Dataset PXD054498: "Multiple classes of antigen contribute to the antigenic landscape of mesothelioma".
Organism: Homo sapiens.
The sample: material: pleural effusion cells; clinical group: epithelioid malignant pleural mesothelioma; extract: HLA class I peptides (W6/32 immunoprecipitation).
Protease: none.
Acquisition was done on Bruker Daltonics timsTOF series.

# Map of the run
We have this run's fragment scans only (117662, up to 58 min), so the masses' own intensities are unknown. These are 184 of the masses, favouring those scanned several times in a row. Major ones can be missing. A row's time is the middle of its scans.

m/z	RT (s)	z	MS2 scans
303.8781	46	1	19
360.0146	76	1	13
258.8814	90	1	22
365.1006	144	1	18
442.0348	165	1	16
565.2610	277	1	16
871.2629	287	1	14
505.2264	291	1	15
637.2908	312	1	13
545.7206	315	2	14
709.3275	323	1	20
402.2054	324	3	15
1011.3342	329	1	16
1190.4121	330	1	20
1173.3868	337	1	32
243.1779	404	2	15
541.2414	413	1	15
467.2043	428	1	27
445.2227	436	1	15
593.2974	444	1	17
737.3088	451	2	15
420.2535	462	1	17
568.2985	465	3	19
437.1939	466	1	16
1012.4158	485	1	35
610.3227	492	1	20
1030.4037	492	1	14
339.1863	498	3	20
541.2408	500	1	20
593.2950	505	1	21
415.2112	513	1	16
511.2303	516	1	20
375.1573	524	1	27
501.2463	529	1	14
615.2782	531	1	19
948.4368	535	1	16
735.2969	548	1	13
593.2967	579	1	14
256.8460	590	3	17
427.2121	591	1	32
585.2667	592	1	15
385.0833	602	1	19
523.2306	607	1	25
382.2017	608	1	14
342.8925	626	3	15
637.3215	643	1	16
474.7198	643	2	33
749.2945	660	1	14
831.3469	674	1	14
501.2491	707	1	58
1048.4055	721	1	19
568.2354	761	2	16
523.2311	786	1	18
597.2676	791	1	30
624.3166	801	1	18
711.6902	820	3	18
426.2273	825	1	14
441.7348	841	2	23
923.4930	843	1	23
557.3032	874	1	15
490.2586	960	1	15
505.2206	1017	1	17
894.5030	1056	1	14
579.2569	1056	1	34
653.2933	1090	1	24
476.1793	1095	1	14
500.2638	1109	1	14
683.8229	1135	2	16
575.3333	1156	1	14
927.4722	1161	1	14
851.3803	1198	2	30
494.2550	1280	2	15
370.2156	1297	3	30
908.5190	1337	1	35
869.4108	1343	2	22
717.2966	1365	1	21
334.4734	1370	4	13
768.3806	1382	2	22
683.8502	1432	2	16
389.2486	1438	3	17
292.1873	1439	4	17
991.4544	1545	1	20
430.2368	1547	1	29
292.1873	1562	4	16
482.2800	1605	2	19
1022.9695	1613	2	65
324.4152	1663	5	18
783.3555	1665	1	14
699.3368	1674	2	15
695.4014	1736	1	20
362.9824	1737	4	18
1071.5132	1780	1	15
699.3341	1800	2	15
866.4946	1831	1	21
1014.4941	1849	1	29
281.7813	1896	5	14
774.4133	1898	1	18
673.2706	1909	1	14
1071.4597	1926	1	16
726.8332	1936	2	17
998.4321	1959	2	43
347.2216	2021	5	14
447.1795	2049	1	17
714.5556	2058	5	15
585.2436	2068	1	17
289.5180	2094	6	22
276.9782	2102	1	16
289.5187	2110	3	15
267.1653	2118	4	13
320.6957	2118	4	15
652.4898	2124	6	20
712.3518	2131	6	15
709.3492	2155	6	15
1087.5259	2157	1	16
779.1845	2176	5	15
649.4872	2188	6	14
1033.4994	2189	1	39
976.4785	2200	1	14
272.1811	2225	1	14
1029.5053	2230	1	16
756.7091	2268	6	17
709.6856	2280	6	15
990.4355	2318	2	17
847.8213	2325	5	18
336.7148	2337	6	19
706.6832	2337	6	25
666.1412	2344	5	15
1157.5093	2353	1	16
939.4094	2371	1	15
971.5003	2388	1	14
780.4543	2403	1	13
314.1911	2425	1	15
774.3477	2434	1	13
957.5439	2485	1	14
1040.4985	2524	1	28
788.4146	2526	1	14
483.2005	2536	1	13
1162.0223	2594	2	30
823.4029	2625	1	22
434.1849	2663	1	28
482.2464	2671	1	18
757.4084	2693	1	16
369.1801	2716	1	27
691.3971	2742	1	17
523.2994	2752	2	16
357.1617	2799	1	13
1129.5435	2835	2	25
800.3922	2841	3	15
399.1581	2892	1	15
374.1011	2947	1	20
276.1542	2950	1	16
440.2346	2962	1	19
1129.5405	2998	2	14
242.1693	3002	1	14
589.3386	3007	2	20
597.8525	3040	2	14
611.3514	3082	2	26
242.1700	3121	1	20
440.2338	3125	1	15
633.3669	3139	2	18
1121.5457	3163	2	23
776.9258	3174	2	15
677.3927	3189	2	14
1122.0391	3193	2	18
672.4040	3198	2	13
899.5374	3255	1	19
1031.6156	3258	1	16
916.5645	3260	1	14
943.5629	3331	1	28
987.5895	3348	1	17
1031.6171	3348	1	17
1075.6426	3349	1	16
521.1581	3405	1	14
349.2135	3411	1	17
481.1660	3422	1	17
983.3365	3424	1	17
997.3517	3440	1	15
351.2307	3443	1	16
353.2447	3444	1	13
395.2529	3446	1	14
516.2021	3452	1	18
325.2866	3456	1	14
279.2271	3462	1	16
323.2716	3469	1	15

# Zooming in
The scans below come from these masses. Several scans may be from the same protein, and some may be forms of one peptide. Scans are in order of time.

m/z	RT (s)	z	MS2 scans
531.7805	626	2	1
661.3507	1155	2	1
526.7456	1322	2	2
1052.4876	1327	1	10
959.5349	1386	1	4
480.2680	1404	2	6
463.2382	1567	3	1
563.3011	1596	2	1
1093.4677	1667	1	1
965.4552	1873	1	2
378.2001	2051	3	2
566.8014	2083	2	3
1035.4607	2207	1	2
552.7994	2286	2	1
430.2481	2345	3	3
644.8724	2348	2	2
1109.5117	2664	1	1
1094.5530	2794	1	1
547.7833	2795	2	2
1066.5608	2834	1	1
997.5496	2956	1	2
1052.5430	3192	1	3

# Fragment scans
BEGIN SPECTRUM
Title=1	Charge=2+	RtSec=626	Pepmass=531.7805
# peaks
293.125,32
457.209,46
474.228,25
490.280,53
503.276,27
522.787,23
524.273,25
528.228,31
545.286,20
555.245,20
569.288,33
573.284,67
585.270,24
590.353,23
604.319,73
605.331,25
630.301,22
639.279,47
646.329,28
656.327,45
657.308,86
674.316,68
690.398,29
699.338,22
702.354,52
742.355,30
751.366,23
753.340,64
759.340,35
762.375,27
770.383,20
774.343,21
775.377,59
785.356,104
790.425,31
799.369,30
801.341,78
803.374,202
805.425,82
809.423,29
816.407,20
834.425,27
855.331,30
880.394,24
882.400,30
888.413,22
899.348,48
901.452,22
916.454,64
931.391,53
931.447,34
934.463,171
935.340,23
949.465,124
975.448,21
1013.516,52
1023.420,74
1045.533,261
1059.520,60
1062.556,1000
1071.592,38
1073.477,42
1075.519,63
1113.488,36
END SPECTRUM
Marked peaks:
y(4) 490.280
precursor-H2O++ 522.787
a(5) 545.286
b(5) 573.284
b(6)-H2O 656.327
b(6)-NH3 657.308
y(6) 690.398
a(7) 775.377
b(7)-H2O 785.356
b(7) 803.374
y(7) 805.425
y(8)-H2O 916.454
y(8) 934.463
precursor 1062.556
Call: KEDTVTEKL
Est. probability: 99%
Protein: Ubiquitin-conjugating enzyme E2 variant 3 (UEVLD, Q8IX04)

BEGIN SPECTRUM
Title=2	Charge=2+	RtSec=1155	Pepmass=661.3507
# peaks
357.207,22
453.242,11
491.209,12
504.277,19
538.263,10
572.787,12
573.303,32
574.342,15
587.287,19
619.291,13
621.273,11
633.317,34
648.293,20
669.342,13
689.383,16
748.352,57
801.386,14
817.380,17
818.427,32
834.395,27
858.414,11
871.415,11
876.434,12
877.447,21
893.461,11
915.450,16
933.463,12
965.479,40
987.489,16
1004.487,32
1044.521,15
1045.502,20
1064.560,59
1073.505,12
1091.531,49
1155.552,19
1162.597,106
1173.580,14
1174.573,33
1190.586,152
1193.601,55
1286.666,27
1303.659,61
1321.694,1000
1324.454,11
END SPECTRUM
Marked peaks:
b(3) 357.207
int. VFED 491.209
b(4) 504.277
y(5) 574.342
b(10)-NH3++ 587.287
b(5) 633.317
y(6) 689.383
b(6) 748.352
y(7)-NH3 801.386
y(7) 818.427
b(7)-H2O 858.414
b(7) 876.434
y(8) 965.479
b(8)-NH3 987.489
b(8) 1004.487
y(9) 1064.560
b(9)-H2O 1073.505
b(9) 1091.531
a(10) 1162.597
b(10)-NH3 1173.580
b(10) 1190.586
y(10) 1193.601
precursor 1321.694
Call: KEVFEDKQSVL
Est. probability: 99%
Protein: E3 ubiquitin-protein ligase RNF103 (RNF103, O00237)

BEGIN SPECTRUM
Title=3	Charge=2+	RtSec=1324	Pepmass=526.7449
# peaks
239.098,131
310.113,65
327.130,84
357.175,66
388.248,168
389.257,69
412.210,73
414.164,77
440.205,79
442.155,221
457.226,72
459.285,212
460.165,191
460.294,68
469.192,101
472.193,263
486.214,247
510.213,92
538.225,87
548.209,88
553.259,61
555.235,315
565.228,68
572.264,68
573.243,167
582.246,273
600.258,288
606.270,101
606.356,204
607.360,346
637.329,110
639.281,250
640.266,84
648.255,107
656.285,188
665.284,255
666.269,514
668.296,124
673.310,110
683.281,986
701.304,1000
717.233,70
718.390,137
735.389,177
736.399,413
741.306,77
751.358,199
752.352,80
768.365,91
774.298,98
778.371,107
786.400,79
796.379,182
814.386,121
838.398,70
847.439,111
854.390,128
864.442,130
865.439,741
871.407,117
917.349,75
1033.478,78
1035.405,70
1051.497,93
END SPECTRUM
Marked peaks:
y(2) 239.098
b(3) 357.175
int. DENT 460.165
b(4)-NH3 469.192
int. LDEN 472.193
b(4) 486.214
a(5) 572.264
b(5)-H2O 582.246
b(5) 600.258
a(6) 673.310
b(6) 701.304
a(7) 786.400
b(7)-H2O 796.379
b(7) 814.386
b(8) 871.407
Call: QLDENTIGY
Est. probability: 99%
Protein: Pleckstrin homology domain-containing family A member 1 (PLEKHA1, Q9HB21)
Looks chimeric with: GEEEFAGAKL/2 at m/z 525.75, with y(4) 388.248, y(5) 459.285, y(6) 606.356, y(7) 735.389, y(8) 864.442

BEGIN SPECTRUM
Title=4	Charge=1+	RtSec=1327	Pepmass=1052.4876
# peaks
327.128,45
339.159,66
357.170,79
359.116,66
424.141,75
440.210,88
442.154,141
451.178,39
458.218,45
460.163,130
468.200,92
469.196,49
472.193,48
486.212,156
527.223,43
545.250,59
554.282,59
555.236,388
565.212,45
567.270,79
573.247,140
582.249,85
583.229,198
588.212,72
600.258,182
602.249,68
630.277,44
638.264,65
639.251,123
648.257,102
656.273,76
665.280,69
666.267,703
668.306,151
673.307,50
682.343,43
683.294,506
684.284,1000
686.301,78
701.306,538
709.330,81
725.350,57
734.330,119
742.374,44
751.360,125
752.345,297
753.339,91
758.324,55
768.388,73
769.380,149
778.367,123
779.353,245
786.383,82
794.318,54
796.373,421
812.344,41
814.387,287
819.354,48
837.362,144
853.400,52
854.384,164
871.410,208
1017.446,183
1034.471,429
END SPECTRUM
The same neutral mass as scan 3, at another charge and at about the same time. Shared peaks include scan 3's b(3), b(4), b(5), b(6), b(7) and b(8).
Marked peaks:
b(3) 357.170
int. DEN 359.116
a(4) 458.218
int. DENT 460.163
b(4)-H2O 468.200
b(4)-NH3 469.196
int. LDEN 472.193
b(4) 486.212
y(5) 567.270
b(5)-H2O 582.249
b(5)-NH3 583.229
b(5) 600.258
a(6) 673.307
b(6)-H2O 683.294
b(6)-NH3 684.284
b(6) 701.306
a(7) 786.383
y(7)-NH3 794.318
b(7)-H2O 796.373
b(7) 814.387
b(8)-H2O 853.400
b(8)-NH3 854.384
b(8) 871.410
precursor-H2O 1034.471
Call: QLDENTIGY
Est. probability: 99%
Protein: Pleckstrin homology domain-containing family A member 1 (PLEKHA1, Q9HB21)

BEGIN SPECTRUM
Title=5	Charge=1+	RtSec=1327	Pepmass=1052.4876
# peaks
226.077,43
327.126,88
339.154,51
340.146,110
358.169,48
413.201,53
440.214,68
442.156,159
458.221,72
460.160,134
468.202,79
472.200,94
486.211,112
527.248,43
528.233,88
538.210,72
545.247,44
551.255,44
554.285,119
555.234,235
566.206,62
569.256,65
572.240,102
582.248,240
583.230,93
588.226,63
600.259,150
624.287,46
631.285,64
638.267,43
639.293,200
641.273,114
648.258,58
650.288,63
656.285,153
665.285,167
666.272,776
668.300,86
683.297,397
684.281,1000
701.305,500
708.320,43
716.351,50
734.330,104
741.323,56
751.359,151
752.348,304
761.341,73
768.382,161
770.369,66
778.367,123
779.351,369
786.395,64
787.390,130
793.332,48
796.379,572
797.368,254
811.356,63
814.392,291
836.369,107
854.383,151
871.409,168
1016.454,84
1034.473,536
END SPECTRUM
The same precursor as scan 4 and at about the same time. Recurring here: scan 4's b(4), b(5), b(6), b(7) and b(8).
Marked peaks:
a(4) 458.221
int. DENT 460.160
b(4)-H2O 468.202
int. LDEN 472.200
b(4) 486.211
b(5)-H2O 582.248
b(5)-NH3 583.230
b(5) 600.259
b(6)-H2O 683.297
b(6)-NH3 684.281
b(6) 701.305
a(7) 786.395
y(7)-H2O 793.332
b(7)-H2O 796.379
b(7)-NH3 797.368
b(7) 814.392
b(8)-NH3 854.383
b(8) 871.409
precursor-H2O 1034.473
Call: QLDENTIGY
Est. probability: 99%
Protein: Pleckstrin homology domain-containing family A member 1 (PLEKHA1, Q9HB21)

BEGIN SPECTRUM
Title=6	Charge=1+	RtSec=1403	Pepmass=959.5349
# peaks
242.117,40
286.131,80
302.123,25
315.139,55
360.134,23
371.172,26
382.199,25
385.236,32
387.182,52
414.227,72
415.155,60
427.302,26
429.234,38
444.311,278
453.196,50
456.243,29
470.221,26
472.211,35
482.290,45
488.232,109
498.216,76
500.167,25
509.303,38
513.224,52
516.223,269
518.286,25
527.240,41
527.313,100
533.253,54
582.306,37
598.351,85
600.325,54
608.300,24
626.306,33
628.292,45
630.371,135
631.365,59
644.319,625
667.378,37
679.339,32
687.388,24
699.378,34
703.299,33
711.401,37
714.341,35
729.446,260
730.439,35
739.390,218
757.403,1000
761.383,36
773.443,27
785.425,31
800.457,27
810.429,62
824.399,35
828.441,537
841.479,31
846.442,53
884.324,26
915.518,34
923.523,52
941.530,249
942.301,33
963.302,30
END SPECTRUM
Marked peaks:
b(4) 387.182
int. VGEK 414.227
y(4) 444.311
a(5) 488.232
b(5)-H2O 498.216
b(5) 516.223
b(6)-H2O 626.306
y(6) 630.371
y(6) iso1 631.365
b(6) 644.319
y(7) 729.446
y(7) iso1 730.439
b(7)-H2O 739.390
b(7) 757.403
b(8)-H2O 810.429
b(8) 828.441
precursor-H2O 941.530
Call: TEVGEKIAL
Est. probability: 98%
Protein: Eukaryotic translation initiation factor 2 subunit 3B (EIF2S3B, Q2VIR3) (or a close relative)

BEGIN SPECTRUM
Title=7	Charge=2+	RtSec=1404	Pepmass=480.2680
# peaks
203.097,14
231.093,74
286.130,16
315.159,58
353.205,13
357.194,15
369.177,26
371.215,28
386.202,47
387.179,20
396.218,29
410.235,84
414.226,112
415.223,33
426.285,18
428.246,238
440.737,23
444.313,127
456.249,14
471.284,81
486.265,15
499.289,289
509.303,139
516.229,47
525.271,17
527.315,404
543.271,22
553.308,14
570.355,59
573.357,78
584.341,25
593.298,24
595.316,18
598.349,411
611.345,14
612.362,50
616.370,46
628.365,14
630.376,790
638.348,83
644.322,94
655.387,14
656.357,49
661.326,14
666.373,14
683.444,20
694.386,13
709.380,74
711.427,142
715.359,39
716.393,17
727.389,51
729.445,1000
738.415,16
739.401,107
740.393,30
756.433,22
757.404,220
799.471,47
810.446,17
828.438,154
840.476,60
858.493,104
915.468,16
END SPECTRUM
The same neutral mass as scan 6, in a different charge state and at about the same time. The peaks in common include that scan's b(4), b(5), b(6), b(7), b(8), y(4), y(6) and y(7).
Marked peaks:
a(2) 203.097
b(2) 231.093
int. GEK 315.159
b(4)-H2O 369.177
b(4) 387.179
int. VGEK 414.226
int. VGEK iso1 415.223
int. GEKI 428.246
y(4) 444.313
b(5) 516.229
y(5) 573.357
y(6)-H2O 612.362
y(6) 630.376
b(6) 644.322
y(7)-H2O 711.427
y(7) 729.445
b(7)-H2O 739.401
b(7)-H2O iso1 740.393
b(7) 757.404
b(8) 828.438
y(8)-H2O 840.476
y(8) 858.493
Call: TEVGEKIAL
Est. probability: 99%
Protein: Eukaryotic translation initiation factor 2 subunit 3B (EIF2S3B, Q2VIR3) (or a close relative)

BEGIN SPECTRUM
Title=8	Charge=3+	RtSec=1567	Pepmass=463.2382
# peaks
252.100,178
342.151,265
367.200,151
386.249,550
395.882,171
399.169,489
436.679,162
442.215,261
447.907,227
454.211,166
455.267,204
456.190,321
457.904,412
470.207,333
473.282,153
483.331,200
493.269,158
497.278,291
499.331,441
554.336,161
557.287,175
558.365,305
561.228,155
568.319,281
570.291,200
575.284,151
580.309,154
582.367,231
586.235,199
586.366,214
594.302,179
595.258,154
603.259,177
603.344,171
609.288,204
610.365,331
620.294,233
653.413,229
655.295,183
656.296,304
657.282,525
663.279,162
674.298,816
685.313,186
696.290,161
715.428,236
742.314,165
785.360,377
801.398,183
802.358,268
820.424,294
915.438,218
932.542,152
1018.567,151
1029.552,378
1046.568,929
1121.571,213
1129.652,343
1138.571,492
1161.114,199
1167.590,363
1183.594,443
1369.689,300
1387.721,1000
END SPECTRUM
Marked peaks:
y(2) 342.151
b(3) 386.249
int. FNH 399.169
y(7)-NH3++ 436.679
y(3) 456.190
int. AFNH 470.207
b(4) 499.331
y(9)-NH3++ 557.287
a(5) 558.365
y(4)-NH3 586.235
b(5) 586.366
y(4) 603.259
y(5)-NH3 657.282
y(5) 674.298
y(6) 802.358
b(8) 932.542
a(9) 1018.567
b(9)-NH3 1029.552
b(9) 1046.568
b(10) 1183.594
precursor 1387.721
Call: RTKLSQAFNHW
Est. probability: 99%
Protein: Geranylgeranyl pyrophosphate synthase (GGPS1, O95749)

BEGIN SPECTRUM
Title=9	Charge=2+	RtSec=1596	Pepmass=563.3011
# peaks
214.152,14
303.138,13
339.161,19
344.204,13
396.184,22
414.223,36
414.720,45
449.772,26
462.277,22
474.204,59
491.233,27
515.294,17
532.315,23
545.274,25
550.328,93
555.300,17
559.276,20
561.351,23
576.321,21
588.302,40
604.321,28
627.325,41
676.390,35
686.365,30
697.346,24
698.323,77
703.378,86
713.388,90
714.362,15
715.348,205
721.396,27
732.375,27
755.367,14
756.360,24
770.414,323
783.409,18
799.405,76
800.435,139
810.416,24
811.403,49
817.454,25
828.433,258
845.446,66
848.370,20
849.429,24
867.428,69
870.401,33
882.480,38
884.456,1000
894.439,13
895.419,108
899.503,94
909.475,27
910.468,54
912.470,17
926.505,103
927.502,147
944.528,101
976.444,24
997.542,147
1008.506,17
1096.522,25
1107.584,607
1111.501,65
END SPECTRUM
Marked peaks:
a(2) 214.152
b(3)-NH3 339.161
b(4)-NH3 396.184
b(7)-H2O++ 414.223
b(7)-NH3++ 414.720
int. NGYR 491.233
y(4)-H2O 532.315
y(4) 550.328
y(5) 713.388
b(6)-H2O 714.362
b(6)-NH3 715.348
b(6) 732.375
y(6) 770.414
a(7) 817.454
b(7)-NH3 828.433
b(7) 845.446
y(7)-NH3 867.428
y(7) 884.456
b(8)-H2O 926.505
b(8)-NH3 927.502
b(8) 944.528
y(8) 997.542
Call: QINGYRIVY
Est. probability: 99%
Protein: Collagen alpha-1(XIV) chain (COL14A1, Q05707)

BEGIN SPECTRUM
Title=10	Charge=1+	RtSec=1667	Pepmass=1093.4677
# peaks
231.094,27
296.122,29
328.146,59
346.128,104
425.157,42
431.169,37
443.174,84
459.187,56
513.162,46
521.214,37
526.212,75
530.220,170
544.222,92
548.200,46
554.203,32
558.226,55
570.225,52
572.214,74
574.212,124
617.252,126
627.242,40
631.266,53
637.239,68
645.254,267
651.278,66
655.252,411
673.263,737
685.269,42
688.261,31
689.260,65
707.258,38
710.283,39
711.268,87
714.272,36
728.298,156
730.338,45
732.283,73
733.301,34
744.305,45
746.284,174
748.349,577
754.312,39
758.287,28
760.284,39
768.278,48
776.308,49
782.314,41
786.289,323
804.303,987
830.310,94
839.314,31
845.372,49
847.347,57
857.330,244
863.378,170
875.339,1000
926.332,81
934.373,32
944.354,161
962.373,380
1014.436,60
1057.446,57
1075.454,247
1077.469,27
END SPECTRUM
Marked peaks:
b(2) 231.094
int. PTE 328.146
b(4) 443.174
int. PTEM 459.187
b(5)-H2O 526.212
int. PTEMA 530.220
b(5) 544.222
int. PTEMAS 617.252
b(6)-H2O 655.252
b(6) 673.263
y(7)-H2O 730.338
y(7) 748.349
a(7) 776.308
b(7)-H2O 786.289
b(7) 804.303
y(8)-H2O 845.372
a(8) 847.347
b(8)-H2O 857.330
y(8) 863.378
b(8) 875.339
a(9) 934.373
b(9)-H2O 944.354
b(9) 962.373
precursor-H2O 1075.454
Call: TEDPTEMASL
Est. probability: 99%
Protein: Protein FAM174C (FAM174C, Q9BVV8)

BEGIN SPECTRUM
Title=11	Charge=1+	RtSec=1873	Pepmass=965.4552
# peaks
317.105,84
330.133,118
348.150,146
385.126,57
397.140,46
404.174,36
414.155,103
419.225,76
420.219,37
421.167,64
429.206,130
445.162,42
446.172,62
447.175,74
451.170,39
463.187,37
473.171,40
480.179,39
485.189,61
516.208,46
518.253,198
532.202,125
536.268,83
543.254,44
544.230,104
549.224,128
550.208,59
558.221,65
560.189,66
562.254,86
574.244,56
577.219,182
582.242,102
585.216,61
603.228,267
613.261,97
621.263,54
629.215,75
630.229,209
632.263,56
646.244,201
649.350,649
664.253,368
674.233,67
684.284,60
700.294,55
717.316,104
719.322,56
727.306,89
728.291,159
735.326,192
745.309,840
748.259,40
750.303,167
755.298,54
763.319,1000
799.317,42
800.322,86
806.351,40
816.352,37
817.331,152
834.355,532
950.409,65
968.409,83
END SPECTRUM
Marked peaks:
b(3) 317.105
int. PYS 348.150
b(4) 414.155
int. PYSVA 518.253
a(5) 549.224
b(5)-NH3 560.189
b(5) 577.219
b(6)-H2O 646.244
y(6) 649.350
b(6) 664.253
a(7) 735.326
b(7)-H2O 745.309
b(7) 763.319
a(8) 806.351
b(8)-H2O 816.352
b(8)-NH3 817.331
b(8) 834.355
Call: NSDPYSVAL
Est. probability: 99%
Protein: NADPH oxidase 2 (CYBB, P04839)

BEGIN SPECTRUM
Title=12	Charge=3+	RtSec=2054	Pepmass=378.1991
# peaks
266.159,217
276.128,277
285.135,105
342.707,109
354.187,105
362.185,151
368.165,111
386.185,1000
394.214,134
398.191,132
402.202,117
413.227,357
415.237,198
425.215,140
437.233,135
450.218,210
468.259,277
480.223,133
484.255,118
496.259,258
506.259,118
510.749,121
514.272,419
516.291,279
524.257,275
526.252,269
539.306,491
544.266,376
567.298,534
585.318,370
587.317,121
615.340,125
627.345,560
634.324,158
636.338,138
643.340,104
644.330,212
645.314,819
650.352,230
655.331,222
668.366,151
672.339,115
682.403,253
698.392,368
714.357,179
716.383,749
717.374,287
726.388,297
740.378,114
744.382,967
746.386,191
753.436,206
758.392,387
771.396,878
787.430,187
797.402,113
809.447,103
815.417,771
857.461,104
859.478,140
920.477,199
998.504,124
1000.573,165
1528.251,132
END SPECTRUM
Marked peaks:
y(2) 276.128
y(6)++ 386.185
y(4) 506.259
b(5) 627.345
y(5) 634.324
b(6)-H2O 740.378
b(6) 758.392
y(6) 771.396
b(7) 857.461
Call: LTFHKMVAW
Est. probability: 90%
Protein: NADPH oxidase 2 (CYBB, P04839)

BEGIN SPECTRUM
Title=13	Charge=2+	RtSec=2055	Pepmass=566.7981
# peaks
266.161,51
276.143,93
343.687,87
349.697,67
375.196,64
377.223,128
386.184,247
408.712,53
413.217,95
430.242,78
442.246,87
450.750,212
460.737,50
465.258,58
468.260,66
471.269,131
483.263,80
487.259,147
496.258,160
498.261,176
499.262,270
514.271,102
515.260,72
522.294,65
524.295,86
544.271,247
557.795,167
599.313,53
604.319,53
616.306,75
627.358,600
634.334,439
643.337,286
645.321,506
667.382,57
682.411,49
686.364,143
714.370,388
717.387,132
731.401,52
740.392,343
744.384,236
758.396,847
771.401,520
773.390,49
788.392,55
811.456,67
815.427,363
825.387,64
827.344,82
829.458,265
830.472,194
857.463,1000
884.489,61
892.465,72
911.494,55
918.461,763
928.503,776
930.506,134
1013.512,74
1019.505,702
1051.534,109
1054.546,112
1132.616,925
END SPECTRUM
Same neutral mass as scan 12, at another charge and at about the same time. The peaks in common include scan 12's b(5), b(6), b(7), y(5) and y(6).
Marked peaks:
int. HK 266.161
y(3) 375.196
int. TFH 386.184
int. KMVA 430.242
a(4) 471.269
b(4) 499.262
int. TFHK 514.271
int. FHKM 544.271
precursor-H2O++ 557.795
b(5) 627.358
y(5) 634.334
b(6)-H2O 740.392
b(6) 758.396
y(6) 771.401
a(7) 829.458
a(7) iso1 830.472
b(7) 857.463
y(7) 918.461
b(8) 928.503
y(8) 1019.505
Call: LTFHKMVAW
Est. probability: 99%
Protein: NADPH oxidase 2 (CYBB, P04839)

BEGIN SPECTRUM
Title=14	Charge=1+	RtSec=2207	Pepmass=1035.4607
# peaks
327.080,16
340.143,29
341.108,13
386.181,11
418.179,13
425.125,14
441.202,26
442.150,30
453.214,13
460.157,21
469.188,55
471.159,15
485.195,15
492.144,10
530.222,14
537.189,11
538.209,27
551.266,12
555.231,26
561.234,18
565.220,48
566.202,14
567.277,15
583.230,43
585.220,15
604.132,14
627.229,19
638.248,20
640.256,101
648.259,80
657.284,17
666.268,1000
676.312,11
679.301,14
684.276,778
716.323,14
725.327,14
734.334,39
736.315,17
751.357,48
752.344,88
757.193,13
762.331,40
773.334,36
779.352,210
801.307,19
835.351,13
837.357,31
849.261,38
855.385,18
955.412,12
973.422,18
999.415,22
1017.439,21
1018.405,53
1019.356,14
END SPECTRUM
Compared with scan 3, this peptide measures about 17.02 Da lighter. Shifted by that mass: scan 3's b(4) to 469.188, b(5) to 583.230, b(6) to 684.276.
Marked peaks:
b(3) 340.143
int. DENT 460.157
b(4) 469.188
a(5) 555.231
b(5)-H2O 565.220
b(5)-NH3 566.202
y(5) 567.277
b(5) 583.230
b(6)-H2O 666.268
b(6) 684.276
b(7)-H2O 779.352
b(8)-NH3 837.357
precursor-H2O 1017.439
Call: (pyro)-QLDENTIGY
Est. probability: 99%
Protein: Pleckstrin homology domain-containing family A member 1 (PLEKHA1, Q9HB21)

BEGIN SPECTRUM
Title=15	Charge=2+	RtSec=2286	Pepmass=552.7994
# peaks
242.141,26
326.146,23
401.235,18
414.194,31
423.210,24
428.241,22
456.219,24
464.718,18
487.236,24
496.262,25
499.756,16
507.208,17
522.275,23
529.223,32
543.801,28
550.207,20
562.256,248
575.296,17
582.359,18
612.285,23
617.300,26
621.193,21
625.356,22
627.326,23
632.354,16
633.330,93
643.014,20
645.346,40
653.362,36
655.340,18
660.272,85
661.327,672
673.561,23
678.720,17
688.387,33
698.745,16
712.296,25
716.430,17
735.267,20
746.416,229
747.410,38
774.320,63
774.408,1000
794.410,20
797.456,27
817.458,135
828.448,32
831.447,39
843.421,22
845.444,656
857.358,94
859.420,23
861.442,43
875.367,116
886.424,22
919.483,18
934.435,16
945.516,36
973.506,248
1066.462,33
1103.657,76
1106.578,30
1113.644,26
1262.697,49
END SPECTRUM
Marked peaks: none made
Call: unknown

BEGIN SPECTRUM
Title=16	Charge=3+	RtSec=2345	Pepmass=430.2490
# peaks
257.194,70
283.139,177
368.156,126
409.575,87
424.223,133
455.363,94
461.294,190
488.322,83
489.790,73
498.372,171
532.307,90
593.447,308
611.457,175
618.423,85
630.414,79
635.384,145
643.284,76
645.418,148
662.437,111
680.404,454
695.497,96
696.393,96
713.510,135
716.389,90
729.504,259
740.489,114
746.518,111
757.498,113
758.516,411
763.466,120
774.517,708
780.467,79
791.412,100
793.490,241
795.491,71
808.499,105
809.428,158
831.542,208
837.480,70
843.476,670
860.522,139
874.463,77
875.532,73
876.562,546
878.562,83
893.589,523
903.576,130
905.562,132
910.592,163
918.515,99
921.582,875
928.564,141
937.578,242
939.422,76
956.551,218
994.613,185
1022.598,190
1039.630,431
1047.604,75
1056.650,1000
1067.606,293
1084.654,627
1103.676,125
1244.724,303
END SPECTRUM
Marked peaks:
y(2) 368.156
int. IYF 424.223
b(7)++ 461.294
b(4) 498.372
b(5)-H2O 593.447
b(5) 611.457
a(6) 746.518
b(6)-NH3 757.498
b(6) 774.517
a(7) 893.589
b(7)-H2O 903.576
b(7) 921.582
a(8) 1056.650
b(8)-NH3 1067.606
b(8) 1084.654
Call: KLKKIYFYW
Est. probability: 99%
Protein: NADPH oxidase 2 (CYBB, P04839)

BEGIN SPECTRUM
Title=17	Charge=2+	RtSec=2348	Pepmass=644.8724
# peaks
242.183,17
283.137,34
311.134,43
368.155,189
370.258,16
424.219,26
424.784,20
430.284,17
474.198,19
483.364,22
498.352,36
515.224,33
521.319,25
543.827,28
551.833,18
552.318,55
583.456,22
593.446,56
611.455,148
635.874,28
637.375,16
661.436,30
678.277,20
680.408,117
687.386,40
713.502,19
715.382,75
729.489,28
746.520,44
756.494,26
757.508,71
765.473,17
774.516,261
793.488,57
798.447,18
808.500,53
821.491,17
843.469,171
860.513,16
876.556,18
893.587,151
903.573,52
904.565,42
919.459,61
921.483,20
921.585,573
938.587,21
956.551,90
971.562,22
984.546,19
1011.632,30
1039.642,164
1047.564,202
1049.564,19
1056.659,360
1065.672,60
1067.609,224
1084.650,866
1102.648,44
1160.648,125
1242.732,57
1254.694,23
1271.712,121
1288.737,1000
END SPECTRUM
Same neutral mass as scan 16, at another charge and at about the same time. Shared peaks include scan 16's b(5), b(6), b(7), b(8) and y(2).
Marked peaks:
b(2) 242.183
int. YF-CO 283.137
int. YF 311.134
y(2) 368.155
int. IYF 424.219
int. YFY 474.198
int. LKKI 483.364
y(3) 515.224
int. KIYF 552.318
a(5) 583.456
b(5)-H2O 593.446
b(5) 611.455
precursor-H2O++ 635.874
y(4) 678.277
a(6) 746.520
b(6)-H2O 756.494
b(6)-NH3 757.508
b(6) 774.516
a(7) 893.587
b(7)-H2O 903.573
b(7)-NH3 904.565
y(6) 919.459
b(7) 921.585
y(7) 1047.564
a(8) 1056.659
b(8)-NH3 1067.609
b(8) 1084.650
y(8) 1160.648
precursor 1288.737
Call: KLKKIYFYW
Est. probability: 99%
Protein: NADPH oxidase 2 (CYBB, P04839)

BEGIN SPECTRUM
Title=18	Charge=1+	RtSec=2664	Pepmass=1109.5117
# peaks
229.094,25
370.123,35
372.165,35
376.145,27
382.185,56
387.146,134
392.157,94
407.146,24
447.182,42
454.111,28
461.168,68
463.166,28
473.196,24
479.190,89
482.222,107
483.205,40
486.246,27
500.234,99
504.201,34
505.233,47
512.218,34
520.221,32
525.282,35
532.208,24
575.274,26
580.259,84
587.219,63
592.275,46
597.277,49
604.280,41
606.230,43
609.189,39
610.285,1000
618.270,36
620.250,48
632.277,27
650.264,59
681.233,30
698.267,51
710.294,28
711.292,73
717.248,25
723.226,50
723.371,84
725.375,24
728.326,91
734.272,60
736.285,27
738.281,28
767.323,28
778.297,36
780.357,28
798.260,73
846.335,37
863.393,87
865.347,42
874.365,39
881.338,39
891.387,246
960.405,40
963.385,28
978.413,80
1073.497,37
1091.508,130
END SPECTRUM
Marked peaks:
int. PM 229.094
y(3) 382.185
b(3) 387.146
int. PMY 392.157
int. PMYS 479.190
b(4)-H2O 482.222
b(4)-NH3 483.205
b(4) 500.234
b(5)-NH3 580.259
y(5)-H2O 592.275
b(5) 597.277
y(5) 610.285
b(6)-H2O 710.294
b(6)-NH3 711.292
y(6) 723.371
b(6) 728.326
a(7) 863.393
b(7)-NH3 874.365
b(7) 891.387
b(8)-H2O 960.405
b(8) 978.413
precursor-H2O 1091.508
Call: QEELPMYSL
Est. probability: 99%
Protein: Ubiquitin-conjugating enzyme E2 variant 3 (UEVLD, Q8IX04)

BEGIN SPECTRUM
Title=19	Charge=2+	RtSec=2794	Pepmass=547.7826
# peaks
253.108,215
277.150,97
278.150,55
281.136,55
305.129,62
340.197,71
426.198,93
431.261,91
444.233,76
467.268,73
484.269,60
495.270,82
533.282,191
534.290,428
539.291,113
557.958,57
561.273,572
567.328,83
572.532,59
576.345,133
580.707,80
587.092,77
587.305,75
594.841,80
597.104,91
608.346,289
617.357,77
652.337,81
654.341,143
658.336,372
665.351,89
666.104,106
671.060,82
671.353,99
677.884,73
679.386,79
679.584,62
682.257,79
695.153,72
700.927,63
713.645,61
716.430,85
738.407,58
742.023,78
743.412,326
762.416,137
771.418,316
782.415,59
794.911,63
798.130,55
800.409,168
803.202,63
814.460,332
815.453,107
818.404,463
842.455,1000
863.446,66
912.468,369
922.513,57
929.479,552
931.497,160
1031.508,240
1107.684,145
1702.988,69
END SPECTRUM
Marked peaks:
y(2) 253.108
b(2) 277.150
b(4)++ 281.136
int. LFHP 495.270
a(4) 533.282
y(5) 534.290
precursor-NH3++ 539.291
b(4) 561.273
b(5) 658.336
y(6) 671.353
a(6) 743.412
b(6) 771.418
y(7)-H2O 800.409
a(7) 814.460
a(7) iso1 815.453
y(7) 818.404
b(7) 842.455
b(8) 929.479
y(8) 931.497
Call: YLFHPIASF
Est. probability: 99%
Protein: E3 ubiquitin-protein ligase RNF103 (RNF103, O00237)

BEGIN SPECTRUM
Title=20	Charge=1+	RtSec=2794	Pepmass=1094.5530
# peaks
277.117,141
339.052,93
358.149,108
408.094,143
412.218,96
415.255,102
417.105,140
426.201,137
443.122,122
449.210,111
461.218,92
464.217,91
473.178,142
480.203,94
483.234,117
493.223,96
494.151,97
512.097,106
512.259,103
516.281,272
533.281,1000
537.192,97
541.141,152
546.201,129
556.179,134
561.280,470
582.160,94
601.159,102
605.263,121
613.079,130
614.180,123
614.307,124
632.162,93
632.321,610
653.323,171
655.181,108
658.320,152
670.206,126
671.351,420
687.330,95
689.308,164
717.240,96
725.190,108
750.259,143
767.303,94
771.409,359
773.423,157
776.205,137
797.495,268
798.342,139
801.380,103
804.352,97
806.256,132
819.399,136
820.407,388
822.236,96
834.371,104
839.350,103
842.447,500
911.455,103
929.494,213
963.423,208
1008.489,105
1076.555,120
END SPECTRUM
The same neutral mass as scan 19, at another charge and at about the same time. The peaks in common include that scan's b(4), b(5), b(6), b(7), b(8) and y(6).
Marked peaks:
y(5)-H2O 516.281
a(4) 533.281
b(4) 561.280
y(6)-H2O 653.323
b(5) 658.320
y(6) 671.351
b(6) 771.409
b(7) 842.447
b(8)-H2O 911.455
b(8) 929.494
precursor-H2O 1076.555
Call: YLFHPIASF
Est. probability: 99%
Protein: E3 ubiquitin-protein ligase RNF103 (RNF103, O00237)

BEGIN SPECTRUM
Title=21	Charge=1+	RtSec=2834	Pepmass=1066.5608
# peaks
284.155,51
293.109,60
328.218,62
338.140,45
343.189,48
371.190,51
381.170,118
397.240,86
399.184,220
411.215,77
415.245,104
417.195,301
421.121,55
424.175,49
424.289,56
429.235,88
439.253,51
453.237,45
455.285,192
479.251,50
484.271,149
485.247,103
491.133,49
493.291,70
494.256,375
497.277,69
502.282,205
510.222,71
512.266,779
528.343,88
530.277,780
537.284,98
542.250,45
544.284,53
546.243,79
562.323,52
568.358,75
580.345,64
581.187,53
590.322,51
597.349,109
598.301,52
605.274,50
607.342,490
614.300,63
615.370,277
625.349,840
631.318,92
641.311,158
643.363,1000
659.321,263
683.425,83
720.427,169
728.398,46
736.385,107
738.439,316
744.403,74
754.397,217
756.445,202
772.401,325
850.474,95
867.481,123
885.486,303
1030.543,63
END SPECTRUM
Marked peaks:
y(2)-H2O 293.109
int. TIL 328.218
b(4)-H2O 411.215
int. LDST 417.195
b(4) 429.235
a(5) 502.282
b(5)-H2O 512.266
b(5) 530.277
y(4) 537.284
a(6) 615.370
b(6)-H2O 625.349
b(6) 643.363
b(7)-H2O 738.439
b(7) 756.445
b(8)-H2O 867.481
b(8) 885.486
Call: LLDSTILEY
Est. probability: 99%
Protein: WD repeat-containing and planar cell polarity effector protein fritz homolog (WDPCP, O95876)

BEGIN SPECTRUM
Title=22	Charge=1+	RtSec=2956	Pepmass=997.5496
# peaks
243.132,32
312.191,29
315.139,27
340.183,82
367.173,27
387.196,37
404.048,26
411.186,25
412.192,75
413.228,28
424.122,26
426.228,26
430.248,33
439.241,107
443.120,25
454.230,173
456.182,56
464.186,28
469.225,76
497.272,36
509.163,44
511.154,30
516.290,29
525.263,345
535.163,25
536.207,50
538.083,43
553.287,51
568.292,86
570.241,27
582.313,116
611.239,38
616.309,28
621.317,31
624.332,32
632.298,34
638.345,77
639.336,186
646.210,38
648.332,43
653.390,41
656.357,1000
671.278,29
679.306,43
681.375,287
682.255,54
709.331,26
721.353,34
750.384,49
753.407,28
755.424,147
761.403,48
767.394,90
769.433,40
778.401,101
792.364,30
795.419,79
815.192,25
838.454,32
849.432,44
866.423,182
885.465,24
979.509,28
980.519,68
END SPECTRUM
Marked peaks:
b(2) 243.132
int. PEI 340.183
int. PEIN 454.230
int. PEINA 525.263
b(5) 568.292
y(6)-H2O 638.345
y(6)-NH3 639.336
a(6) 653.390
y(6) 656.357
b(6) 681.375
y(7) 755.424
b(7) 795.419
b(8)-NH3 849.432
precursor-NH3 980.519
Call: LEVPEINAL
Est. probability: 99%
Protein: THO complex subunit 6 (THOC6, Q86W42)

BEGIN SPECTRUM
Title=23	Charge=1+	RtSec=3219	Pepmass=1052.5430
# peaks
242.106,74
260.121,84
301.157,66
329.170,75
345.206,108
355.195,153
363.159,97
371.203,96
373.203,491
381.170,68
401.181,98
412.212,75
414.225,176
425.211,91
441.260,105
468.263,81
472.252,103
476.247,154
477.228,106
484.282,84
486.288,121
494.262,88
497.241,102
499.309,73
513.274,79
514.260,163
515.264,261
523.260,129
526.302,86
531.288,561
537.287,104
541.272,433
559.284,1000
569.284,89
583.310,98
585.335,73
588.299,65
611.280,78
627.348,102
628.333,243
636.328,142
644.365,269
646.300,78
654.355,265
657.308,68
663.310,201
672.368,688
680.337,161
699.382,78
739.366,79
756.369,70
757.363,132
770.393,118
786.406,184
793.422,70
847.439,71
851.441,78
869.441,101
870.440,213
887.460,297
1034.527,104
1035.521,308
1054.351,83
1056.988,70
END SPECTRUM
Marked peaks:
b(3) 260.121
a(4) 345.206
b(4)-H2O 355.195
y(3)-H2O 363.159
int. ALW 371.203
b(4) 373.203
y(3) 381.170
int. TALW 472.252
y(4)-H2O 476.247
y(4)-NH3 477.228
int. ALWI 484.282
y(4) 494.262
int. WINT 515.264
a(5) 531.288
b(5)-H2O 541.272
b(5) 559.284
a(6) 644.365
b(6)-H2O 654.355
y(5)-NH3 663.310
b(6) 672.368
y(5) 680.337
b(7) 786.406
y(6) 793.422
y(7)-NH3 847.439
b(8)-H2O 869.441
b(8)-NH3 870.440
b(8) 887.460
precursor-H2O 1034.527
precursor-NH3 1035.521
Call: STALWINTF
Est. probability: 99%
Protein: Organic solute transporter subunit alpha (SLC51A, Q86UW1)

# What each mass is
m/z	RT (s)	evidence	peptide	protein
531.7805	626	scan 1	KEDTVTEKL	UEVLD
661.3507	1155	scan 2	KEVFEDKQSVL	RNF103
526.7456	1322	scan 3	QLDENTIGY	PLEKHA1
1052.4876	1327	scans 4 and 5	QLDENTIGY	PLEKHA1
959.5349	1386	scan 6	TEVGEKIAL	EIF2S3B (or a close relative)
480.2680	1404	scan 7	TEVGEKIAL	EIF2S3B (or a close relative)
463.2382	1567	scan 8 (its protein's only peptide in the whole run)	RTKLSQAFNHW	GGPS1 (rests on one peptide)
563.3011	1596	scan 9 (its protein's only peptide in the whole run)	QINGYRIVY	COL14A1 (rests on one peptide)
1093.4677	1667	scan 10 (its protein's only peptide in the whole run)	TEDPTEMASL	FAM174C (rests on one peptide)
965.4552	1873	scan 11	NSDPYSVAL	CYBB
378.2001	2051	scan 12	LTFHKMVAW	CYBB
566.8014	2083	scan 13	LTFHKMVAW	CYBB
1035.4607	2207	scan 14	(pyro)-QLDENTIGY	PLEKHA1
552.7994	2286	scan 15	not assigned	-
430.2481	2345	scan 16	KLKKIYFYW	CYBB
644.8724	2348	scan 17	KLKKIYFYW	CYBB
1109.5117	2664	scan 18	QEELPMYSL	UEVLD
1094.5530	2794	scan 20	YLFHPIASF	RNF103
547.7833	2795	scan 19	YLFHPIASF	RNF103
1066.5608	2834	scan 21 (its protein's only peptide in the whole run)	LLDSTILEY	WDPCP (rests on one peptide)
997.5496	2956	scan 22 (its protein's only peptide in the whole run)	LEVPEINAL	THOC6 (rests on one peptide)
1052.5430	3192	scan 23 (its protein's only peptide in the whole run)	STALWINTF	SLC51A (rests on one peptide)

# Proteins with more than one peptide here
- Scans 1 and 18: 2 peptides of Ubiquitin-conjugating enzyme E2 variant 3 (UEVLD, Q8IX04). These scans cover residues 136-144 and 447-455 of its 471 residues.
- Scans 2, 19 and 20: 2 peptides of E3 ubiquitin-protein ligase RNF103 (RNF103, O00237). These scans cover residues 465-473 and 551-561 of its 685 residues.
- Scans 11, 12, 13, 16 and 17: 3 peptides of NADPH oxidase 2 (CYBB, P04839). These scans cover residues 98-106, 133-141 and 435-443 of its 570 residues.